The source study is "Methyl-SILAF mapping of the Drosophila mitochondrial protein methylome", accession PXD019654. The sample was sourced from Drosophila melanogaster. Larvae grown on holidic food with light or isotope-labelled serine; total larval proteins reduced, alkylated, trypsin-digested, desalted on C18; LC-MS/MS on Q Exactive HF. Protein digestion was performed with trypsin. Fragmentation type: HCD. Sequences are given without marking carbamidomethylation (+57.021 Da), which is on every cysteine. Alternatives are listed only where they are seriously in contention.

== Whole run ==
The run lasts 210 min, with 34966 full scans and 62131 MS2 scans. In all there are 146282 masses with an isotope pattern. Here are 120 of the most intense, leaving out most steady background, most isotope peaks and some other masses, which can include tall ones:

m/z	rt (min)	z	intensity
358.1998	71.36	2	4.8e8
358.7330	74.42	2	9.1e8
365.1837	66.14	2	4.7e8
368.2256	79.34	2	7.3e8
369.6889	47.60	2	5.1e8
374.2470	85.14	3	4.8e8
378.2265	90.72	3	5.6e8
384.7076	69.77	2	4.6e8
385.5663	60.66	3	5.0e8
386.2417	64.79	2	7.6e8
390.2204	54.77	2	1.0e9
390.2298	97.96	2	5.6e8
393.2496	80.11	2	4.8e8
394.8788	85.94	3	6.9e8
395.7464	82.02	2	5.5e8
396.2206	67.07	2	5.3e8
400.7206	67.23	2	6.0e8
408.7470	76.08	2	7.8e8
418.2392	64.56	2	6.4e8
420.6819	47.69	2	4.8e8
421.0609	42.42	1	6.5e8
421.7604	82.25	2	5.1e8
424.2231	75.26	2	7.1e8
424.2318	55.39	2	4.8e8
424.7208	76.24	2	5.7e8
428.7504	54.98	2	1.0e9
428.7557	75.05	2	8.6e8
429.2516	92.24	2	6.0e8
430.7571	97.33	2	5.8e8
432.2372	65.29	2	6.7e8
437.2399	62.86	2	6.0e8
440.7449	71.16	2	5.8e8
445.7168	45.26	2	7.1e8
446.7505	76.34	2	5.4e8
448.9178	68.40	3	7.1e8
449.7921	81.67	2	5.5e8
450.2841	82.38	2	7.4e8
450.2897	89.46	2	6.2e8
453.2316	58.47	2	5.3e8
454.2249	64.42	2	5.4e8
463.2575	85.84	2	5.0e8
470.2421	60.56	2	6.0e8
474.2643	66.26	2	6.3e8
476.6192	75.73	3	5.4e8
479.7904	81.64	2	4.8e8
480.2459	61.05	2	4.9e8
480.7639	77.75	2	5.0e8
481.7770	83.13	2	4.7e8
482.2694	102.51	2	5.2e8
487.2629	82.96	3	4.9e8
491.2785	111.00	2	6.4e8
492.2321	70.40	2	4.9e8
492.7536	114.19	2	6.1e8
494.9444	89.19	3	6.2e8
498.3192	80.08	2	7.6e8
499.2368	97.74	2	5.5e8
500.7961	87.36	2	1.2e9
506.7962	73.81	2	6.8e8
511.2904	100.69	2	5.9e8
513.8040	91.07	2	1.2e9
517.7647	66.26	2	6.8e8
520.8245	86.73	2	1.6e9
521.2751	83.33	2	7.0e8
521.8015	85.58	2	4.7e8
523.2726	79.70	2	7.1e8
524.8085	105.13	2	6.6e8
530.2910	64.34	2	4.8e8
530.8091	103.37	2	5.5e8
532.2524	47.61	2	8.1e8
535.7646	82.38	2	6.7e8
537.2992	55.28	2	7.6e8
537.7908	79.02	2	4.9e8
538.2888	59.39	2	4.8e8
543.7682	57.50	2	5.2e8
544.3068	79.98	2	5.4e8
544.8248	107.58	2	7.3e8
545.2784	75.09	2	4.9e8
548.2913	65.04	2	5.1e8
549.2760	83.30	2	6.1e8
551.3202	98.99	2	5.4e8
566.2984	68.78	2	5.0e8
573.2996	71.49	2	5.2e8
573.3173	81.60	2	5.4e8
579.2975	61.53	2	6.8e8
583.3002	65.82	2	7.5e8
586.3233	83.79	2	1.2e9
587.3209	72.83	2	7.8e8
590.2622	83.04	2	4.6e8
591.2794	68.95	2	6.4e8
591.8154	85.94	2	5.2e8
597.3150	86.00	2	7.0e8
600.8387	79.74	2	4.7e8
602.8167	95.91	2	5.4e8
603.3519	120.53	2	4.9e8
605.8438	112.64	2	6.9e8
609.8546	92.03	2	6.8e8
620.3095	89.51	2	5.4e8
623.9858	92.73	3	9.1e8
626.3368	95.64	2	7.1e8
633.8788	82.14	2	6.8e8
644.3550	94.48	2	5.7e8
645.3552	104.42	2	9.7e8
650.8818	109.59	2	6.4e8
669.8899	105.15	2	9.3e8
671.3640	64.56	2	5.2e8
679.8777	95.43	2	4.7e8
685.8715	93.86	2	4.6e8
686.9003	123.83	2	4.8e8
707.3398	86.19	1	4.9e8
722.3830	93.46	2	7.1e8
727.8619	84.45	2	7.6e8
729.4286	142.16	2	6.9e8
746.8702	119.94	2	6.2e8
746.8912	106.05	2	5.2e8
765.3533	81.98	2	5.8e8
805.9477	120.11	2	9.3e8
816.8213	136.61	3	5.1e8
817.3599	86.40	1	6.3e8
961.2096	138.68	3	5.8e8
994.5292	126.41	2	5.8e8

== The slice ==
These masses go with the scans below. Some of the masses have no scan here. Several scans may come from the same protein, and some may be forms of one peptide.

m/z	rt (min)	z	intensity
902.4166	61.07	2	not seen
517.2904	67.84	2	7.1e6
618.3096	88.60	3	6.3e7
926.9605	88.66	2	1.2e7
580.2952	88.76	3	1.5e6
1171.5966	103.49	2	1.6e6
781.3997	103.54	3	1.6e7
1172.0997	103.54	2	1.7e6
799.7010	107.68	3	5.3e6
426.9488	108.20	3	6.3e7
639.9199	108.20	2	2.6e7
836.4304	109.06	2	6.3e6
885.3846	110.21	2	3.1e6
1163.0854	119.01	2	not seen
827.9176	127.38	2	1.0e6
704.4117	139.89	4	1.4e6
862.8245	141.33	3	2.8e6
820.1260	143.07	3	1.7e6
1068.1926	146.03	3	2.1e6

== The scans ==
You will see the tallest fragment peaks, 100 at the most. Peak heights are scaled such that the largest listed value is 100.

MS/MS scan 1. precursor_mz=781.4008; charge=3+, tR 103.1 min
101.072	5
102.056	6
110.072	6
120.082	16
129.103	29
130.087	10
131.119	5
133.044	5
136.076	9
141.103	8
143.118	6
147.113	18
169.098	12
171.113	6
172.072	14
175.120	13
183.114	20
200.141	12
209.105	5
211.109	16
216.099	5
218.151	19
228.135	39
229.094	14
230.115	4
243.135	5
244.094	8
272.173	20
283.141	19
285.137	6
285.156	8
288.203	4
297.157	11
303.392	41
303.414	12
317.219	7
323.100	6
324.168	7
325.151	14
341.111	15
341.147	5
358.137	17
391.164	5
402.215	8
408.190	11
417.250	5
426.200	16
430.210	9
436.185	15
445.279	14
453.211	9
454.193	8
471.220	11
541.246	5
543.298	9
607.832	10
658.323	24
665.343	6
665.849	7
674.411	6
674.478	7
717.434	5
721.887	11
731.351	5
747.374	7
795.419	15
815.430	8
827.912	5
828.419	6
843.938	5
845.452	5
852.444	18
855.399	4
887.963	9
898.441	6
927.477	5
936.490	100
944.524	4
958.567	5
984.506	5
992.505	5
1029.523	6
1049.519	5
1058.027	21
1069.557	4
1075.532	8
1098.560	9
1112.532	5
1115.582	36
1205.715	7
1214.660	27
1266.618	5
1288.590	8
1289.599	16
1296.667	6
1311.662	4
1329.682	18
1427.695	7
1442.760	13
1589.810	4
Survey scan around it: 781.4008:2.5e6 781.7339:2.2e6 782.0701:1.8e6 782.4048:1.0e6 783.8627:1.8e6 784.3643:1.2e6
Labelled peaks:
101.072 imm(Q)
102.056 imm(E)
120.082 imm(F)
129.103 y1-H2O
130.087 y1-NH3
141.103 int(PA-CO)
143.118 int(VA-CO)
147.113 y1
169.098 int(PA)
171.113 int(VA)
172.072 int(NG)
200.141 a2
211.109 b2-NH3
216.099 int(DQ-CO)
218.151 y2
228.135 b2
229.094 int(NGG)
244.094 int(DQ)
283.141 int(PAN)
285.156 b3
317.219 y3
324.168 b4-H2O
325.151 b4-NH3
341.147 int(GGEP)
358.137 int(NGGE)
430.210 int(PANF)
445.279 y4
453.211 b5-H2O
454.193 b5-NH3
471.220 b5
543.298 int(PANFL)
607.832 y12++
658.323 int(PANFLD)
665.343 y13++
665.849 y13++ iso1
721.887 y14++
795.419 y15++
828.419 y7-NH3
843.938 y16-NH3++
845.452 y7
852.444 y16++
887.963 y17++
936.490 y18++
944.524 y8
984.506 y9-NH3
992.505 y19-NH3++
1029.523 y20++
1049.519 y21-NH3++
1058.027 y21++
1098.560 y11-NH3
1115.582 y11
1214.660 y12
1266.618 b13-H2O
1311.662 y13-H2O
1329.682 y13
1442.760 y14
Shortlist:
#1 LNGGEPANFLDVGGGVREDQVAK: 99%

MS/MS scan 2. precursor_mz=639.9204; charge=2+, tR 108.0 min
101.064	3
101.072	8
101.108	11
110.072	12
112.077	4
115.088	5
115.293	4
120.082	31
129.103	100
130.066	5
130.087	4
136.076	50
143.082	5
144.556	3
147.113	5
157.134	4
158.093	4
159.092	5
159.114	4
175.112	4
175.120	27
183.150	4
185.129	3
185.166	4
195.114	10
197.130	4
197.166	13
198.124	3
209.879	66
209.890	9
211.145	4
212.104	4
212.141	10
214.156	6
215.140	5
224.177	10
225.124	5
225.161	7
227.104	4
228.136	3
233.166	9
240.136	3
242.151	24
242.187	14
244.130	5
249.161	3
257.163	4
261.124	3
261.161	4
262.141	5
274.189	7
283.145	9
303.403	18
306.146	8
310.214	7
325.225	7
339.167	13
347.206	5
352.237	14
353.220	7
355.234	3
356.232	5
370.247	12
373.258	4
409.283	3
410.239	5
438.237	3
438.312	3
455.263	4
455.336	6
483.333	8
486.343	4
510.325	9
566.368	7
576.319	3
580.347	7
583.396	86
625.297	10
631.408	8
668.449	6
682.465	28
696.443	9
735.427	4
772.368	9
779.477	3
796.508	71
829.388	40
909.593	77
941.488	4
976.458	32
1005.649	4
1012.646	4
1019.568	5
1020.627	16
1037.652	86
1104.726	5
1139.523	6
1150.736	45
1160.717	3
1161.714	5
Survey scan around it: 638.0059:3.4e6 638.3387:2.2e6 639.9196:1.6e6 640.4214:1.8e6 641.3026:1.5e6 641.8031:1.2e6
Labelled peaks:
101.072 imm(Q)
101.108 a1
158.093 y1-NH3
175.120 y1
183.150 int(PL-CO)
197.130 int(VP)
211.145 int(PL)
214.156 int(LQ-CO)
224.177 b2-H2O
225.161 b2-NH3
228.136 int(LN)
242.151 int(LQ)
242.187 b2
257.163 y2-NH3
274.189 y2
310.214 int(VPL)
352.237 b3-H2O
353.220 b3-NH3
355.234 int(LQL)
356.232 y3-NH3
370.247 b3
373.258 y3
409.283 int(VPLV)
455.263 int(QLNV)
455.336 a4
483.333 b4
486.343 y4
566.368 y5-NH3
580.347 b5-NH3
583.396 y5
631.408 prec-NH3++
668.449 a6
682.465 y6
696.443 b6
779.477 y7-NH3
796.508 y7
909.593 y8
1005.649 b9
1020.627 y9-NH3
1037.652 y9
1104.726 b10
1150.736 y10
Shortlist:
#1 KLQLNVPLVVR: 99%

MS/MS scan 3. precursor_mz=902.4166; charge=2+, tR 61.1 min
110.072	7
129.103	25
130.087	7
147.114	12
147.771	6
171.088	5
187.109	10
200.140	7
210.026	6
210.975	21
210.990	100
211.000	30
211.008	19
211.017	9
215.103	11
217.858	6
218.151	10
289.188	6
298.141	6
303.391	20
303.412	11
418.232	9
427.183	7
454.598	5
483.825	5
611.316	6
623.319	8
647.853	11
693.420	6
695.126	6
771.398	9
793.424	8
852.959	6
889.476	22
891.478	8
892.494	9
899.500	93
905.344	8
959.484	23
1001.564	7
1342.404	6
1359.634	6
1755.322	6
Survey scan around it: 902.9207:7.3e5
Labelled peaks:
129.103 y1-H2O
130.087 y1-NH3
147.114 y1
187.109 a2
200.140 y2-H2O
215.103 b2
218.151 y2
289.188 y3
298.141 b3-H2O
418.232 y4
427.183 b4-H2O
611.316 int(PREVE)
899.500 y8
905.344 b8
1359.634 y12
Shortlist:
#1 DVTEEESDPREVEAAK: 90%

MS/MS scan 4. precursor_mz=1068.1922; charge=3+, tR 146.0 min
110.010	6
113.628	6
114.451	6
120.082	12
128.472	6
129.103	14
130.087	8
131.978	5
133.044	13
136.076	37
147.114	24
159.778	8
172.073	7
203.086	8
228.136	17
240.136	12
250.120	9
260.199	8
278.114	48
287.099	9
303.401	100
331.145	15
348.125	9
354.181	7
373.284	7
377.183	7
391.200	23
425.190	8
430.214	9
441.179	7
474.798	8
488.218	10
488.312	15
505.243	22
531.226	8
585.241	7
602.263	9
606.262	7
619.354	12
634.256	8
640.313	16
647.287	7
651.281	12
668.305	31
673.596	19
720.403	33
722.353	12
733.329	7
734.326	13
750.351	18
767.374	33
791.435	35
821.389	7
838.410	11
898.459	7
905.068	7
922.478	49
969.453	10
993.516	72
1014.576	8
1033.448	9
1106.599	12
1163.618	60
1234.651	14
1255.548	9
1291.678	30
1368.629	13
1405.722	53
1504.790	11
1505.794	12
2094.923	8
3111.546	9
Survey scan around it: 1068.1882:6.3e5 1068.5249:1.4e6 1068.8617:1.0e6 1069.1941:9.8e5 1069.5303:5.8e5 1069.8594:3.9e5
Labelled peaks:
129.103 y1-H2O
130.087 y1-NH3
133.044 imm(C(cam))
136.076 imm(Y)
147.114 y1
172.073 int(GN)
203.086 int(AM)
228.136 int(NL)
250.120 a2
260.199 y2
278.114 b2
287.099 int(DGN)
331.145 int(IGC)
348.125 int(TMD)
373.284 y3
377.183 int(NYV)
391.200 b3
430.214 int(GCLV)
488.218 b4-NH3
488.312 y4
505.243 b4
619.354 y5
640.313 a5
651.281 b5-NH3
668.305 b5
720.403 y6
750.351 b6-NH3
767.374 b6
791.435 y7
821.389 b7-NH3
838.410 b7
922.478 y8
969.453 b8
993.516 y9
1106.599 y10
1163.618 y11
1234.651 y12
1255.548 b11
1291.678 y13
1368.629 b12
1405.722 y14
1504.790 y15
1505.794 y15 iso1
Shortlist:
#1 YNLNYVAMDGNIGCLVNGAGLAMATMDIIK: 99%

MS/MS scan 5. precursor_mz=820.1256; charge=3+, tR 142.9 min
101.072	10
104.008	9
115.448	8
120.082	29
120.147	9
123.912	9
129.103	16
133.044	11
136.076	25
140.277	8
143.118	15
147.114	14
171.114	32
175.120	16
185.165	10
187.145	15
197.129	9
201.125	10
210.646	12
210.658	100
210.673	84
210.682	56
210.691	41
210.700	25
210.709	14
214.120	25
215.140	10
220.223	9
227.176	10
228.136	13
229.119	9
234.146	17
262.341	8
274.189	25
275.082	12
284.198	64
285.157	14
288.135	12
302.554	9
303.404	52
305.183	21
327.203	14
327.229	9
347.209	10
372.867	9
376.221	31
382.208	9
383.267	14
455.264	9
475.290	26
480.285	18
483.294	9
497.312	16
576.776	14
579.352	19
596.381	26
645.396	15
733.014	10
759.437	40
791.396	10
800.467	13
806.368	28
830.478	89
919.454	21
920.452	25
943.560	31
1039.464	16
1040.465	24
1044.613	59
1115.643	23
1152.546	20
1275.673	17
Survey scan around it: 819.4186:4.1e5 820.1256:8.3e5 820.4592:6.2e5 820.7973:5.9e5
Labelled peaks:
120.082 imm(F)
129.103 y1-H2O
133.044 imm(C(cam))
143.118 a2
147.114 y1
171.114 b2
187.145 int(TI-CO)
197.129 int(TI-H2O)
214.120 int(VN)
215.140 int(TI)
227.176 int(IL)
228.136 int(GGI)
234.146 y2
275.082 int(NC)
284.198 b3
285.157 int(NGI)
305.183 y3
327.203 int(LVN)
376.221 y4
383.267 b4
475.290 y5
480.285 b5-NH3
497.312 b5
579.352 b6-NH3
596.381 b6
645.396 y7
759.437 y8
800.467 b8
830.478 y9
943.560 y10
1044.613 y11
1115.643 y12
1275.673 y13
Shortlist:
#1 GILVNVFGGIVNCATIANGIVAASK: 99%

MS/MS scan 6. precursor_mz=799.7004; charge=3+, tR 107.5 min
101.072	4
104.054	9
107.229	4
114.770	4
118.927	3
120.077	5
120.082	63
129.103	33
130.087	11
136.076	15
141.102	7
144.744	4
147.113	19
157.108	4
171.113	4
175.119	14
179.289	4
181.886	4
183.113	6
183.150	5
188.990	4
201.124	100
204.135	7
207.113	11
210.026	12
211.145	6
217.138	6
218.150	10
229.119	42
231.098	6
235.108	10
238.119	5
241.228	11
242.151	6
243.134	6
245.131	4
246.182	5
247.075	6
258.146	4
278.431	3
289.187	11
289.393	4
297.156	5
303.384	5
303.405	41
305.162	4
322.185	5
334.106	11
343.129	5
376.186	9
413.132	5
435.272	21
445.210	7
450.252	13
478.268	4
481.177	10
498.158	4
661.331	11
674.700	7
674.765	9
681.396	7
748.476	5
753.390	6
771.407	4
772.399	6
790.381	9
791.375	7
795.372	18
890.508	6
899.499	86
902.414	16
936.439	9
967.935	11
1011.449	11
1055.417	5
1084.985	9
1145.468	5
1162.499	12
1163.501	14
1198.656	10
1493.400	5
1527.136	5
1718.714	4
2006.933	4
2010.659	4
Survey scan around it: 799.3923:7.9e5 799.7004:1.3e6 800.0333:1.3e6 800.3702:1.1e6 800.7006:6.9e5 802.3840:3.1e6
Compared with scan 3, this peptide measures about 593.26 Da heavier. Recurring here: that scan's y1, y2, y3 and y8.
Labelled peaks:
104.054 imm(M)
120.082 imm(F)
129.103 y1-H2O
130.087 y1-NH3
147.113 y1
201.124 a2
207.113 int(FS-CO)
218.150 y2
229.119 b2
231.098 int(TE)
235.108 int(FS)
247.075 int(MD)
289.187 y3
334.106 int(SMD)
376.186 b3
445.210 b4-H2O
450.252 y8++
481.177 int(FSMD)
795.372 y14++
899.499 y8
902.414 y16++
967.935 y17++
1011.449 y18++
1084.985 y19++
Shortlist:
#1 DIFSMDVTEEESDPREVEAAK: 90%
Likely interfering peptide: RLFEDEEQDLFR/2 at m/z 798.89, with y1 175.119, y2 322.185, y3 435.272, b5 661.331, y7 936.439, b9 1162.499

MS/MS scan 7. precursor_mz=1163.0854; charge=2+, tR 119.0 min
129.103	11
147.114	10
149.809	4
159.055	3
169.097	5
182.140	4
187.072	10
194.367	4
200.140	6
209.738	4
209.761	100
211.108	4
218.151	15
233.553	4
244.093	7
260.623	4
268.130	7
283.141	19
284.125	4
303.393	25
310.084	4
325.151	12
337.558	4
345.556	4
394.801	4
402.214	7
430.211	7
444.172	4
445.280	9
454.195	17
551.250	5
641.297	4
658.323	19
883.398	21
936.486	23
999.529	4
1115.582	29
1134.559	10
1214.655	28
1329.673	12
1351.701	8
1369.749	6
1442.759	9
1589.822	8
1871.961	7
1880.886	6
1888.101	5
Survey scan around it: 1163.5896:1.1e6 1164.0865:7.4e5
Against scan 1, the neutral mass is about 17.02 Da lighter. Recurring here: that scan's y1, y2, y4, y11, y12, y13, y14 and y18++. Moved by the same mass: that scan's b2 to 211.108, b3 to 268.130, b5 to 454.195.
Labelled peaks:
129.103 y1-H2O
147.114 y1
169.097 int(PA)
187.072 int(GE)
200.140 y2-H2O
211.108 b2
218.151 y2
244.093 int(DQ)
268.130 b3
283.141 int(PAN)
284.125 int(GEP)
325.151 b4
430.211 int(PANF)
445.280 y4
454.195 b5
551.250 b6
658.323 int(PANFLD)
883.398 b9
936.486 y18++
1115.582 y11
1214.655 y12
1329.673 y13
1442.759 y14
1589.822 y15
1871.961 y18
1880.886 b19
Shortlist:
#1 LN[-17.0265]GGEPANFLDVGGGVREDQVAK: 75%
#2 other: 25%

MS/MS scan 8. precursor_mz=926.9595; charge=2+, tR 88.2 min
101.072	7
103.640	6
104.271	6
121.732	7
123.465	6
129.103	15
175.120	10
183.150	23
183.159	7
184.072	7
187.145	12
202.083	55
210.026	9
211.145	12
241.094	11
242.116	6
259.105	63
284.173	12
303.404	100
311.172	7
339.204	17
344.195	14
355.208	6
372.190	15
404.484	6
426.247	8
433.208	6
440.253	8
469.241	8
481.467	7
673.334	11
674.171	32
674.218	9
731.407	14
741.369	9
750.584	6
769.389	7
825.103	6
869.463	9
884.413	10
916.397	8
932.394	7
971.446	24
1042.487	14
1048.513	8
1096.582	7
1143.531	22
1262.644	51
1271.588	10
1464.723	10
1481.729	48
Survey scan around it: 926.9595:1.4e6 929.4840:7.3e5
Labelled peaks:
101.072 imm(Q)
129.103 y1-H2O
183.150 int(LP-CO)
184.072 b2-H2O
202.083 b2
211.145 int(LP)
241.094 b3-H2O
259.105 b3
284.173 y2
339.204 int(PIQ)
344.195 a4
355.208 y3
372.190 b4
426.247 y4
440.253 int(PIQT)
469.241 b5
741.369 y14++
769.389 y7
884.413 y8
971.446 y9
1042.487 y10
1143.531 y11
1271.588 y12
1481.729 y14
Shortlist:
#1 NSGLPIQTASDLDDAAHK: 99%

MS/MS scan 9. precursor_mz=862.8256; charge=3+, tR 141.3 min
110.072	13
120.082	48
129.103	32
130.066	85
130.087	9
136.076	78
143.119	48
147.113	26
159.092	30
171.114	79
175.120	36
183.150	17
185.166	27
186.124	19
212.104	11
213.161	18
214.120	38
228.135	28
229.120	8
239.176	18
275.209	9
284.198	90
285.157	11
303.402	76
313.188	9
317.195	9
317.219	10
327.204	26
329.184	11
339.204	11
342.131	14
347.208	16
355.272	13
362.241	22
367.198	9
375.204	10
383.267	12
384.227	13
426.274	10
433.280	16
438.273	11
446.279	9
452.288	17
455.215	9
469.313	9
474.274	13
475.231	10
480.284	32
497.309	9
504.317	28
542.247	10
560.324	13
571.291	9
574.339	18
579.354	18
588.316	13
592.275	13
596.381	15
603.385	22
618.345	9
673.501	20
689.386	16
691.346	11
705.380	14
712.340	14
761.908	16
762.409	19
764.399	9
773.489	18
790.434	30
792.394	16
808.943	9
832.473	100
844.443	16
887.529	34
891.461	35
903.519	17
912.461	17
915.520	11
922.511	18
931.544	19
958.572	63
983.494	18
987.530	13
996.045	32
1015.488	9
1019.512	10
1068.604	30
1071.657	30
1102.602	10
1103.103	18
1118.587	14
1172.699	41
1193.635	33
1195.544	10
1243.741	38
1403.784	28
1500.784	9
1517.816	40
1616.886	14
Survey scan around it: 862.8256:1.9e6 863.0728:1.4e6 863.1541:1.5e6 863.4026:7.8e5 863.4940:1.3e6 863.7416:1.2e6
Against scan 5, this peptide measures about 128.10 Da heavier. Recurring here: scan 5's b2, b3, b4, b5, b6 and y1. Moved by the same mass: scan 5's y2 to 362.241 (y3 here), y3 to 433.280 (y4 here), y4 to 504.317 (y5 here), y5 to 603.385 (y6 here), y7 to 773.489 (y8 here).
Labelled peaks:
120.082 imm(F)
129.103 y1-H2O
130.087 y1-NH3
143.119 a2
147.113 y1
171.114 b2
228.135 int(GGI)
275.209 y2
284.198 b3
285.157 int(NGI)
313.188 int(VNV)
327.204 int(LVN)
329.184 int(VAAS)
355.272 a4
362.241 y3
375.204 int(FGGI)
383.267 b4
384.227 int(GIVN)
426.274 int(LVNV)
433.280 y4
469.313 a5
480.284 b5-NH3
497.309 b5
504.317 y5
579.354 b6-NH3
596.381 b6
603.385 y6
773.489 y8
808.943 y16++
887.529 y9
922.511 y19++
958.572 y10
987.530 y20-NH3++
996.045 y20++
1071.657 y11
1102.602 y22++
1103.103 y22++ iso1
1172.699 y12
1243.741 y13
1403.784 y14
1500.784 y15-NH3
1517.816 y15
1616.886 y16
Shortlist:
#1 GILVNVFGGIVNCATIANGIVAASKK: 99%

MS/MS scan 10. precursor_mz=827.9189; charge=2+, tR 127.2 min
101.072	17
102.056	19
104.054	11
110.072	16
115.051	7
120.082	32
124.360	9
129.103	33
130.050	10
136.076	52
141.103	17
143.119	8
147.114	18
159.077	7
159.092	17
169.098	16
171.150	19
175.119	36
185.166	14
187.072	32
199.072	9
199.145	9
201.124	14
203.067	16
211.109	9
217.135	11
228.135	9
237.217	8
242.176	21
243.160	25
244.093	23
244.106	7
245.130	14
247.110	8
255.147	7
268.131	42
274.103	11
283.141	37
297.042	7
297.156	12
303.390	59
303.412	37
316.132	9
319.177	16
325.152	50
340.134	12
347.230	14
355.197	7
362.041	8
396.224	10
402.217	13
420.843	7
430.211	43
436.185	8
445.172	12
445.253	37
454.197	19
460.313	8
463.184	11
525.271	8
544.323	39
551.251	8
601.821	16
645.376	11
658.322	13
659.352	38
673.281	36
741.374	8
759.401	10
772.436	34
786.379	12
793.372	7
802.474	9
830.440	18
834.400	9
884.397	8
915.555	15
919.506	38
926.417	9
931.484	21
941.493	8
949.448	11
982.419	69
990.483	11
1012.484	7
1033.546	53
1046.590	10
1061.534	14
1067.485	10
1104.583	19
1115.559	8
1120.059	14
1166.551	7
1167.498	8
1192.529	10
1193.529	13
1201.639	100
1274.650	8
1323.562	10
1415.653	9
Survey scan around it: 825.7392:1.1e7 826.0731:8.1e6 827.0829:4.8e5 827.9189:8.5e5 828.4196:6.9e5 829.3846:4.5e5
Labelled peaks:
102.056 imm(E)
120.082 imm(F)
175.119 y1
211.109 b2
244.093 int(GGE)
268.131 b3
283.141 int(PAN)
297.156 a4
325.152 b4
430.211 int(PANF)
436.185 b5-H2O
445.253 y5
454.197 b5
544.323 y6
551.251 b6
658.322 int(PANFLD)
659.352 y7
772.436 y8
919.506 y9
1033.546 y10
1104.583 y11
1201.639 y12
Shortlist:
#1 LN[-17.0265]GGEPANFLDVGGGVR: 65%
#2 other: 35%

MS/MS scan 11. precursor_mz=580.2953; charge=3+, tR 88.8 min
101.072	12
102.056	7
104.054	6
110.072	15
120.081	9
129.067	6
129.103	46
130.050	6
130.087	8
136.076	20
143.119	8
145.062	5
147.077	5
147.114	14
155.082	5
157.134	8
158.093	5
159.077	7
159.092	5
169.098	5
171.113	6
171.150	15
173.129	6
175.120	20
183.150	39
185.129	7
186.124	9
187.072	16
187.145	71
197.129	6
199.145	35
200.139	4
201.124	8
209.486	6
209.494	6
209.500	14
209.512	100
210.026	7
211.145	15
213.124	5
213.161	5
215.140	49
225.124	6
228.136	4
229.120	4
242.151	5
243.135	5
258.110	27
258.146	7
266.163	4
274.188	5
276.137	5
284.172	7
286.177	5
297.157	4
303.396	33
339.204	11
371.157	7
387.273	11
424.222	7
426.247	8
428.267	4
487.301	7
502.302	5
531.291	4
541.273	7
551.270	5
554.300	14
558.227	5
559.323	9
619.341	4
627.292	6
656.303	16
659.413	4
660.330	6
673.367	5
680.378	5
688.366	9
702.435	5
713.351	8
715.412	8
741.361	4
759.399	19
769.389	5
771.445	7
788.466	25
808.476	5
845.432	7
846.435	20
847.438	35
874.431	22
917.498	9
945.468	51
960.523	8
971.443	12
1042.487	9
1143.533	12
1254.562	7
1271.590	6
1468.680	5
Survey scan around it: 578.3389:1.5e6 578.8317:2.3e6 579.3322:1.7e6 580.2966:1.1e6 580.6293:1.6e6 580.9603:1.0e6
Against scan 8, the neutral mass is about 114.04 Da lighter. Recurring here: that scan's y2, y4, y7, y9, y10, y11, y12 and y14++. Moved by the same mass: that scan's b3 to 145.062 (b2 here), b4 to 258.146 (b3 here).
Labelled peaks:
101.072 imm(Q)
110.072 imm(H)
129.103 y1-H2O
130.087 y1-NH3
145.062 b2
147.114 y1
258.146 b3
266.163 y2-H2O
284.172 y2
426.247 y4
541.273 y5
627.292 y12-H2O++
656.303 y6
741.361 y14++
769.389 y7
971.443 y9
1042.487 y10
1143.533 y11
1254.562 y12-NH3
1271.590 y12
Shortlist:
#1 SGLPIQTASDLDDAAHK: 90%

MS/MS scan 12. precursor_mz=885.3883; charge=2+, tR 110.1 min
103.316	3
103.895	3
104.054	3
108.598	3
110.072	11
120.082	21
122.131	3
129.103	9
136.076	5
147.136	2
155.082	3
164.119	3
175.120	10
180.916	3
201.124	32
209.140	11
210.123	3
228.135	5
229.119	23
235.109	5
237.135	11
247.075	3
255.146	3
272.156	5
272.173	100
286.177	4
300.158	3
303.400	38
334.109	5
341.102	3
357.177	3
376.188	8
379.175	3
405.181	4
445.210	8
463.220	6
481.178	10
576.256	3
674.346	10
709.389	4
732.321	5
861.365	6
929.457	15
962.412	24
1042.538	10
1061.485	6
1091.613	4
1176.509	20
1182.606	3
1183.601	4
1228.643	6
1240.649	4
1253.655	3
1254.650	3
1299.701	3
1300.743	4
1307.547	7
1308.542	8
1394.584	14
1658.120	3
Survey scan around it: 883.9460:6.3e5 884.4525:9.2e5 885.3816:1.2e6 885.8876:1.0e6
Labelled peaks:
104.054 imm(M)
120.082 imm(F)
175.120 y1
201.124 a2
229.119 b2
235.109 int(FS)
247.075 int(MD)
255.146 y2-NH3
272.173 y2
334.109 int(SMD)
376.188 b3
445.210 b4-H2O
463.220 b4
481.178 int(FSMD)
576.256 b5-H2O
732.321 y6
861.365 y7
962.412 y8
1061.485 y9
1176.509 y10
1307.547 y11
1308.542 y11 iso1
1394.584 y12
Shortlist:
#1 DIFSMDVTEEESDPR: 99%

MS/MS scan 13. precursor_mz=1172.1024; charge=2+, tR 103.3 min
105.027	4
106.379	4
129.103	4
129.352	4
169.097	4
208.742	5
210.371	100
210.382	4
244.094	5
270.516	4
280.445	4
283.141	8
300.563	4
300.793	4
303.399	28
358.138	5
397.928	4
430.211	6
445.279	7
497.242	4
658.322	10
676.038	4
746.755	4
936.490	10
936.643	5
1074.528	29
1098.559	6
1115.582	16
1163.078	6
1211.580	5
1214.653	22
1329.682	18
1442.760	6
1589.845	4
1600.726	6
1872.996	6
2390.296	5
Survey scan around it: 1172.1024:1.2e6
Labelled peaks:
129.103 y1-H2O
244.094 int(GGE)
283.141 int(PAN)
358.138 int(NGGE)
430.211 int(PANF)
445.279 y4
658.322 int(PANFLD)
936.490 y18++
1098.559 b22++
1115.582 y11
1163.078 prec-NH3++
1214.653 y12
1329.682 y13
1442.760 y14
1589.845 y15
Shortlist:
#1 LNGGEPANFLDVGGGVREDQVAK picked at isotope +1: 75%
#2 LN[+0.9840]GGEPANFLDVGGGVREDQVAK: 10%
Either deamidation, or the instrument picked a heavier isotope.

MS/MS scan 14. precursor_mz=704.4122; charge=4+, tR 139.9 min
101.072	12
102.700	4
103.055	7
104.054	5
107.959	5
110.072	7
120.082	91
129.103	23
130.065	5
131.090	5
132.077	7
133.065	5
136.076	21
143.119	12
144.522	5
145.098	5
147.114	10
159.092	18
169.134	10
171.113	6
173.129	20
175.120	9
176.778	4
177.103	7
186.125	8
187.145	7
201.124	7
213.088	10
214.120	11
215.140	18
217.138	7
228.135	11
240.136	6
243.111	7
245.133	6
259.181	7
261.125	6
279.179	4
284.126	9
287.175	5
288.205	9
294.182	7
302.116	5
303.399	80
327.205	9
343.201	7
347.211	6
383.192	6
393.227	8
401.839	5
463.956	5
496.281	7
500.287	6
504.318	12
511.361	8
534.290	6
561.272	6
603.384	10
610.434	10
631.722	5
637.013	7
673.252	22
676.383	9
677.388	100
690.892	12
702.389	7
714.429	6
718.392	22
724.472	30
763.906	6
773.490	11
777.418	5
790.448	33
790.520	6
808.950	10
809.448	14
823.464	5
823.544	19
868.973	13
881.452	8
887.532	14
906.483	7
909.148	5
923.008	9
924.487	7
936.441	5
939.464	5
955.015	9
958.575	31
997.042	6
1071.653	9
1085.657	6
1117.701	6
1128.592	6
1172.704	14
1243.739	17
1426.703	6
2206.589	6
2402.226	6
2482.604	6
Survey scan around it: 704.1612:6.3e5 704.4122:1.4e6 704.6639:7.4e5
Labelled peaks:
120.082 imm(F)
129.103 y1-H2O
145.098 y4+++
147.114 y1
228.135 int(GGI)
243.111 int(ANG)
327.205 int(LVN)
504.318 y5
511.361 b5
603.384 y6
610.434 b6
702.389 y14++
724.472 b7
773.490 y8
808.950 y16++
809.448 y16++ iso1
823.544 b8
887.532 y9
958.575 y10
1071.653 y11
1172.704 y12
1243.739 y13
Shortlist:
#1 VKGILVNVFGGIVNCATIANGIVAASKK picked at isotope +1: 90%
#2 VKGILVNVFGGIVN[+0.9840]CATIANGIVAASKK: 5%
Either deamidation, or the instrument picked a heavier isotope.

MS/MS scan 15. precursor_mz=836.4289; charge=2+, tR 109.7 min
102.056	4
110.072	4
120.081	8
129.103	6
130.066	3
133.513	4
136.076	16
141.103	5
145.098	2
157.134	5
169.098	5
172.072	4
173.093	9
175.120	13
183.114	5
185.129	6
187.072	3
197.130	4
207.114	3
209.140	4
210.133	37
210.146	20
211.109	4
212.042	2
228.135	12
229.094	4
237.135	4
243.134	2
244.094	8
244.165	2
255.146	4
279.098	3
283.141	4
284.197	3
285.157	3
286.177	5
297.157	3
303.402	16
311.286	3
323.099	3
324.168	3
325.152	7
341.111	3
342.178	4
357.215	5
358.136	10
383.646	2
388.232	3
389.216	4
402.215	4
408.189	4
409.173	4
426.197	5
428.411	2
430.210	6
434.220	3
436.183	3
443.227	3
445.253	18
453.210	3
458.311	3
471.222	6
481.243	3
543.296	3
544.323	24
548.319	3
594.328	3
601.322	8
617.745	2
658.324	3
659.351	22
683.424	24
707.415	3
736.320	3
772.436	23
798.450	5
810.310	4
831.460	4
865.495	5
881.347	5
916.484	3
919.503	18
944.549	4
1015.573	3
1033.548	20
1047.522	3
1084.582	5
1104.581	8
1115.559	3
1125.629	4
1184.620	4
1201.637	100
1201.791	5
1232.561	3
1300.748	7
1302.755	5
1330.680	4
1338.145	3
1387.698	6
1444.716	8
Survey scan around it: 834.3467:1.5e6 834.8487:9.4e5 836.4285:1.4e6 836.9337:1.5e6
Compared with scan 1, the neutral mass is about 670.34 Da lighter. Recurring here: scan 1's b2, b3 and b5. Moved by the same mass: scan 1's y7 to 175.120 (y1 here), y11 to 445.253 (y5 here), y12 to 544.323 (y6 here), y13 to 659.351 (y7 here), y14 to 772.436 (y8 here).
Labelled peaks:
102.056 imm(E)
120.081 imm(F)
141.103 int(PA-CO)
169.098 int(PA)
172.072 int(NG)
175.120 y1
187.072 int(GE)
211.109 b2-NH3
228.135 b2
229.094 int(NGG)
244.094 int(GGE)
283.141 int(PAN)
285.157 b3
324.168 b4-H2O
325.152 b4-NH3
342.178 b4
358.136 int(NGGE)
388.232 y4
430.210 int(PANF)
443.227 a5
445.253 y5
453.210 b5-H2O
471.222 b5
543.296 int(PANFL)
544.323 y6
601.322 y12++
658.324 int(PANFLD)
659.351 y7
772.436 y8
919.503 y9
1033.548 y10
1104.581 y11
1184.620 y12-NH3
1201.637 y12
1330.680 y13
1387.698 y14
1444.716 y15
Shortlist:
#1 LNGGEPANFLDVGGGVR: 99%

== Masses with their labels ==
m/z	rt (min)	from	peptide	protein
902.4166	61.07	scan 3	DVTEEESDPREVEAAK	ScsbetaG
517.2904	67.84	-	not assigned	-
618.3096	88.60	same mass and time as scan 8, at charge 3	NSGLPIQTASDLDDAAHK	ScsbetaG
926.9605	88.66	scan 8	NSGLPIQTASDLDDAAHK	ScsbetaG
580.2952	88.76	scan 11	SGLPIQTASDLDDAAHK	ScsbetaG
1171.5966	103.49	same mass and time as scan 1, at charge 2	LNGGEPANFLDVGGGVREDQVAK	ScsbetaG
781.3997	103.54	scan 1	LNGGEPANFLDVGGGVREDQVAK	ScsbetaG
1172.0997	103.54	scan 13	LNGGEPANFLDVGGGVREDQVAK picked at isotope +1 (uncertain)	ScsbetaG
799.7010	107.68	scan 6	DIFSMDVTEEESDPREVEAAK	ScsbetaG
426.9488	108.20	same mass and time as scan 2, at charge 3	KLQLNVPLVVR	ScsbetaG
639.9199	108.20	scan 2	KLQLNVPLVVR	ScsbetaG
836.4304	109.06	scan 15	LNGGEPANFLDVGGGVR	ScsbetaG
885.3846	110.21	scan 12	DIFSMDVTEEESDPR	ScsbetaG
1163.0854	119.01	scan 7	LN[-17.0265]GGEPANFLDVGGGVREDQVAK (uncertain)	ScsbetaG, if the peptide is right
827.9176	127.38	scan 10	LN[-17.0265]GGEPANFLDVGGGVR (uncertain)	ScsbetaG, if the peptide is right
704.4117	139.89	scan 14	VKGILVNVFGGIVNCATIANGIVAASKK picked at isotope +1	ScsbetaG
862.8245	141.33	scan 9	GILVNVFGGIVNCATIANGIVAASKK	ScsbetaG
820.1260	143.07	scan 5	GILVNVFGGIVNCATIANGIVAASK	ScsbetaG
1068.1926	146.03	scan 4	YNLNYVAMDGNIGCLVNGAGLAMATMDIIK	ScsbetaG

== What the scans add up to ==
- Scans 1, 2, 3, 4, 5, 6, 8, 9, 11, 12, 13, 14 and 15: 12 peptides of Succinate--CoA ligase [GDP-forming] subunit beta, mitochondrial (ScsbetaG, Q9V470). These scans cover residues 257-330, 341-378 and 393-410 of its 416 residues. Scans 7 and 10 may belong here too.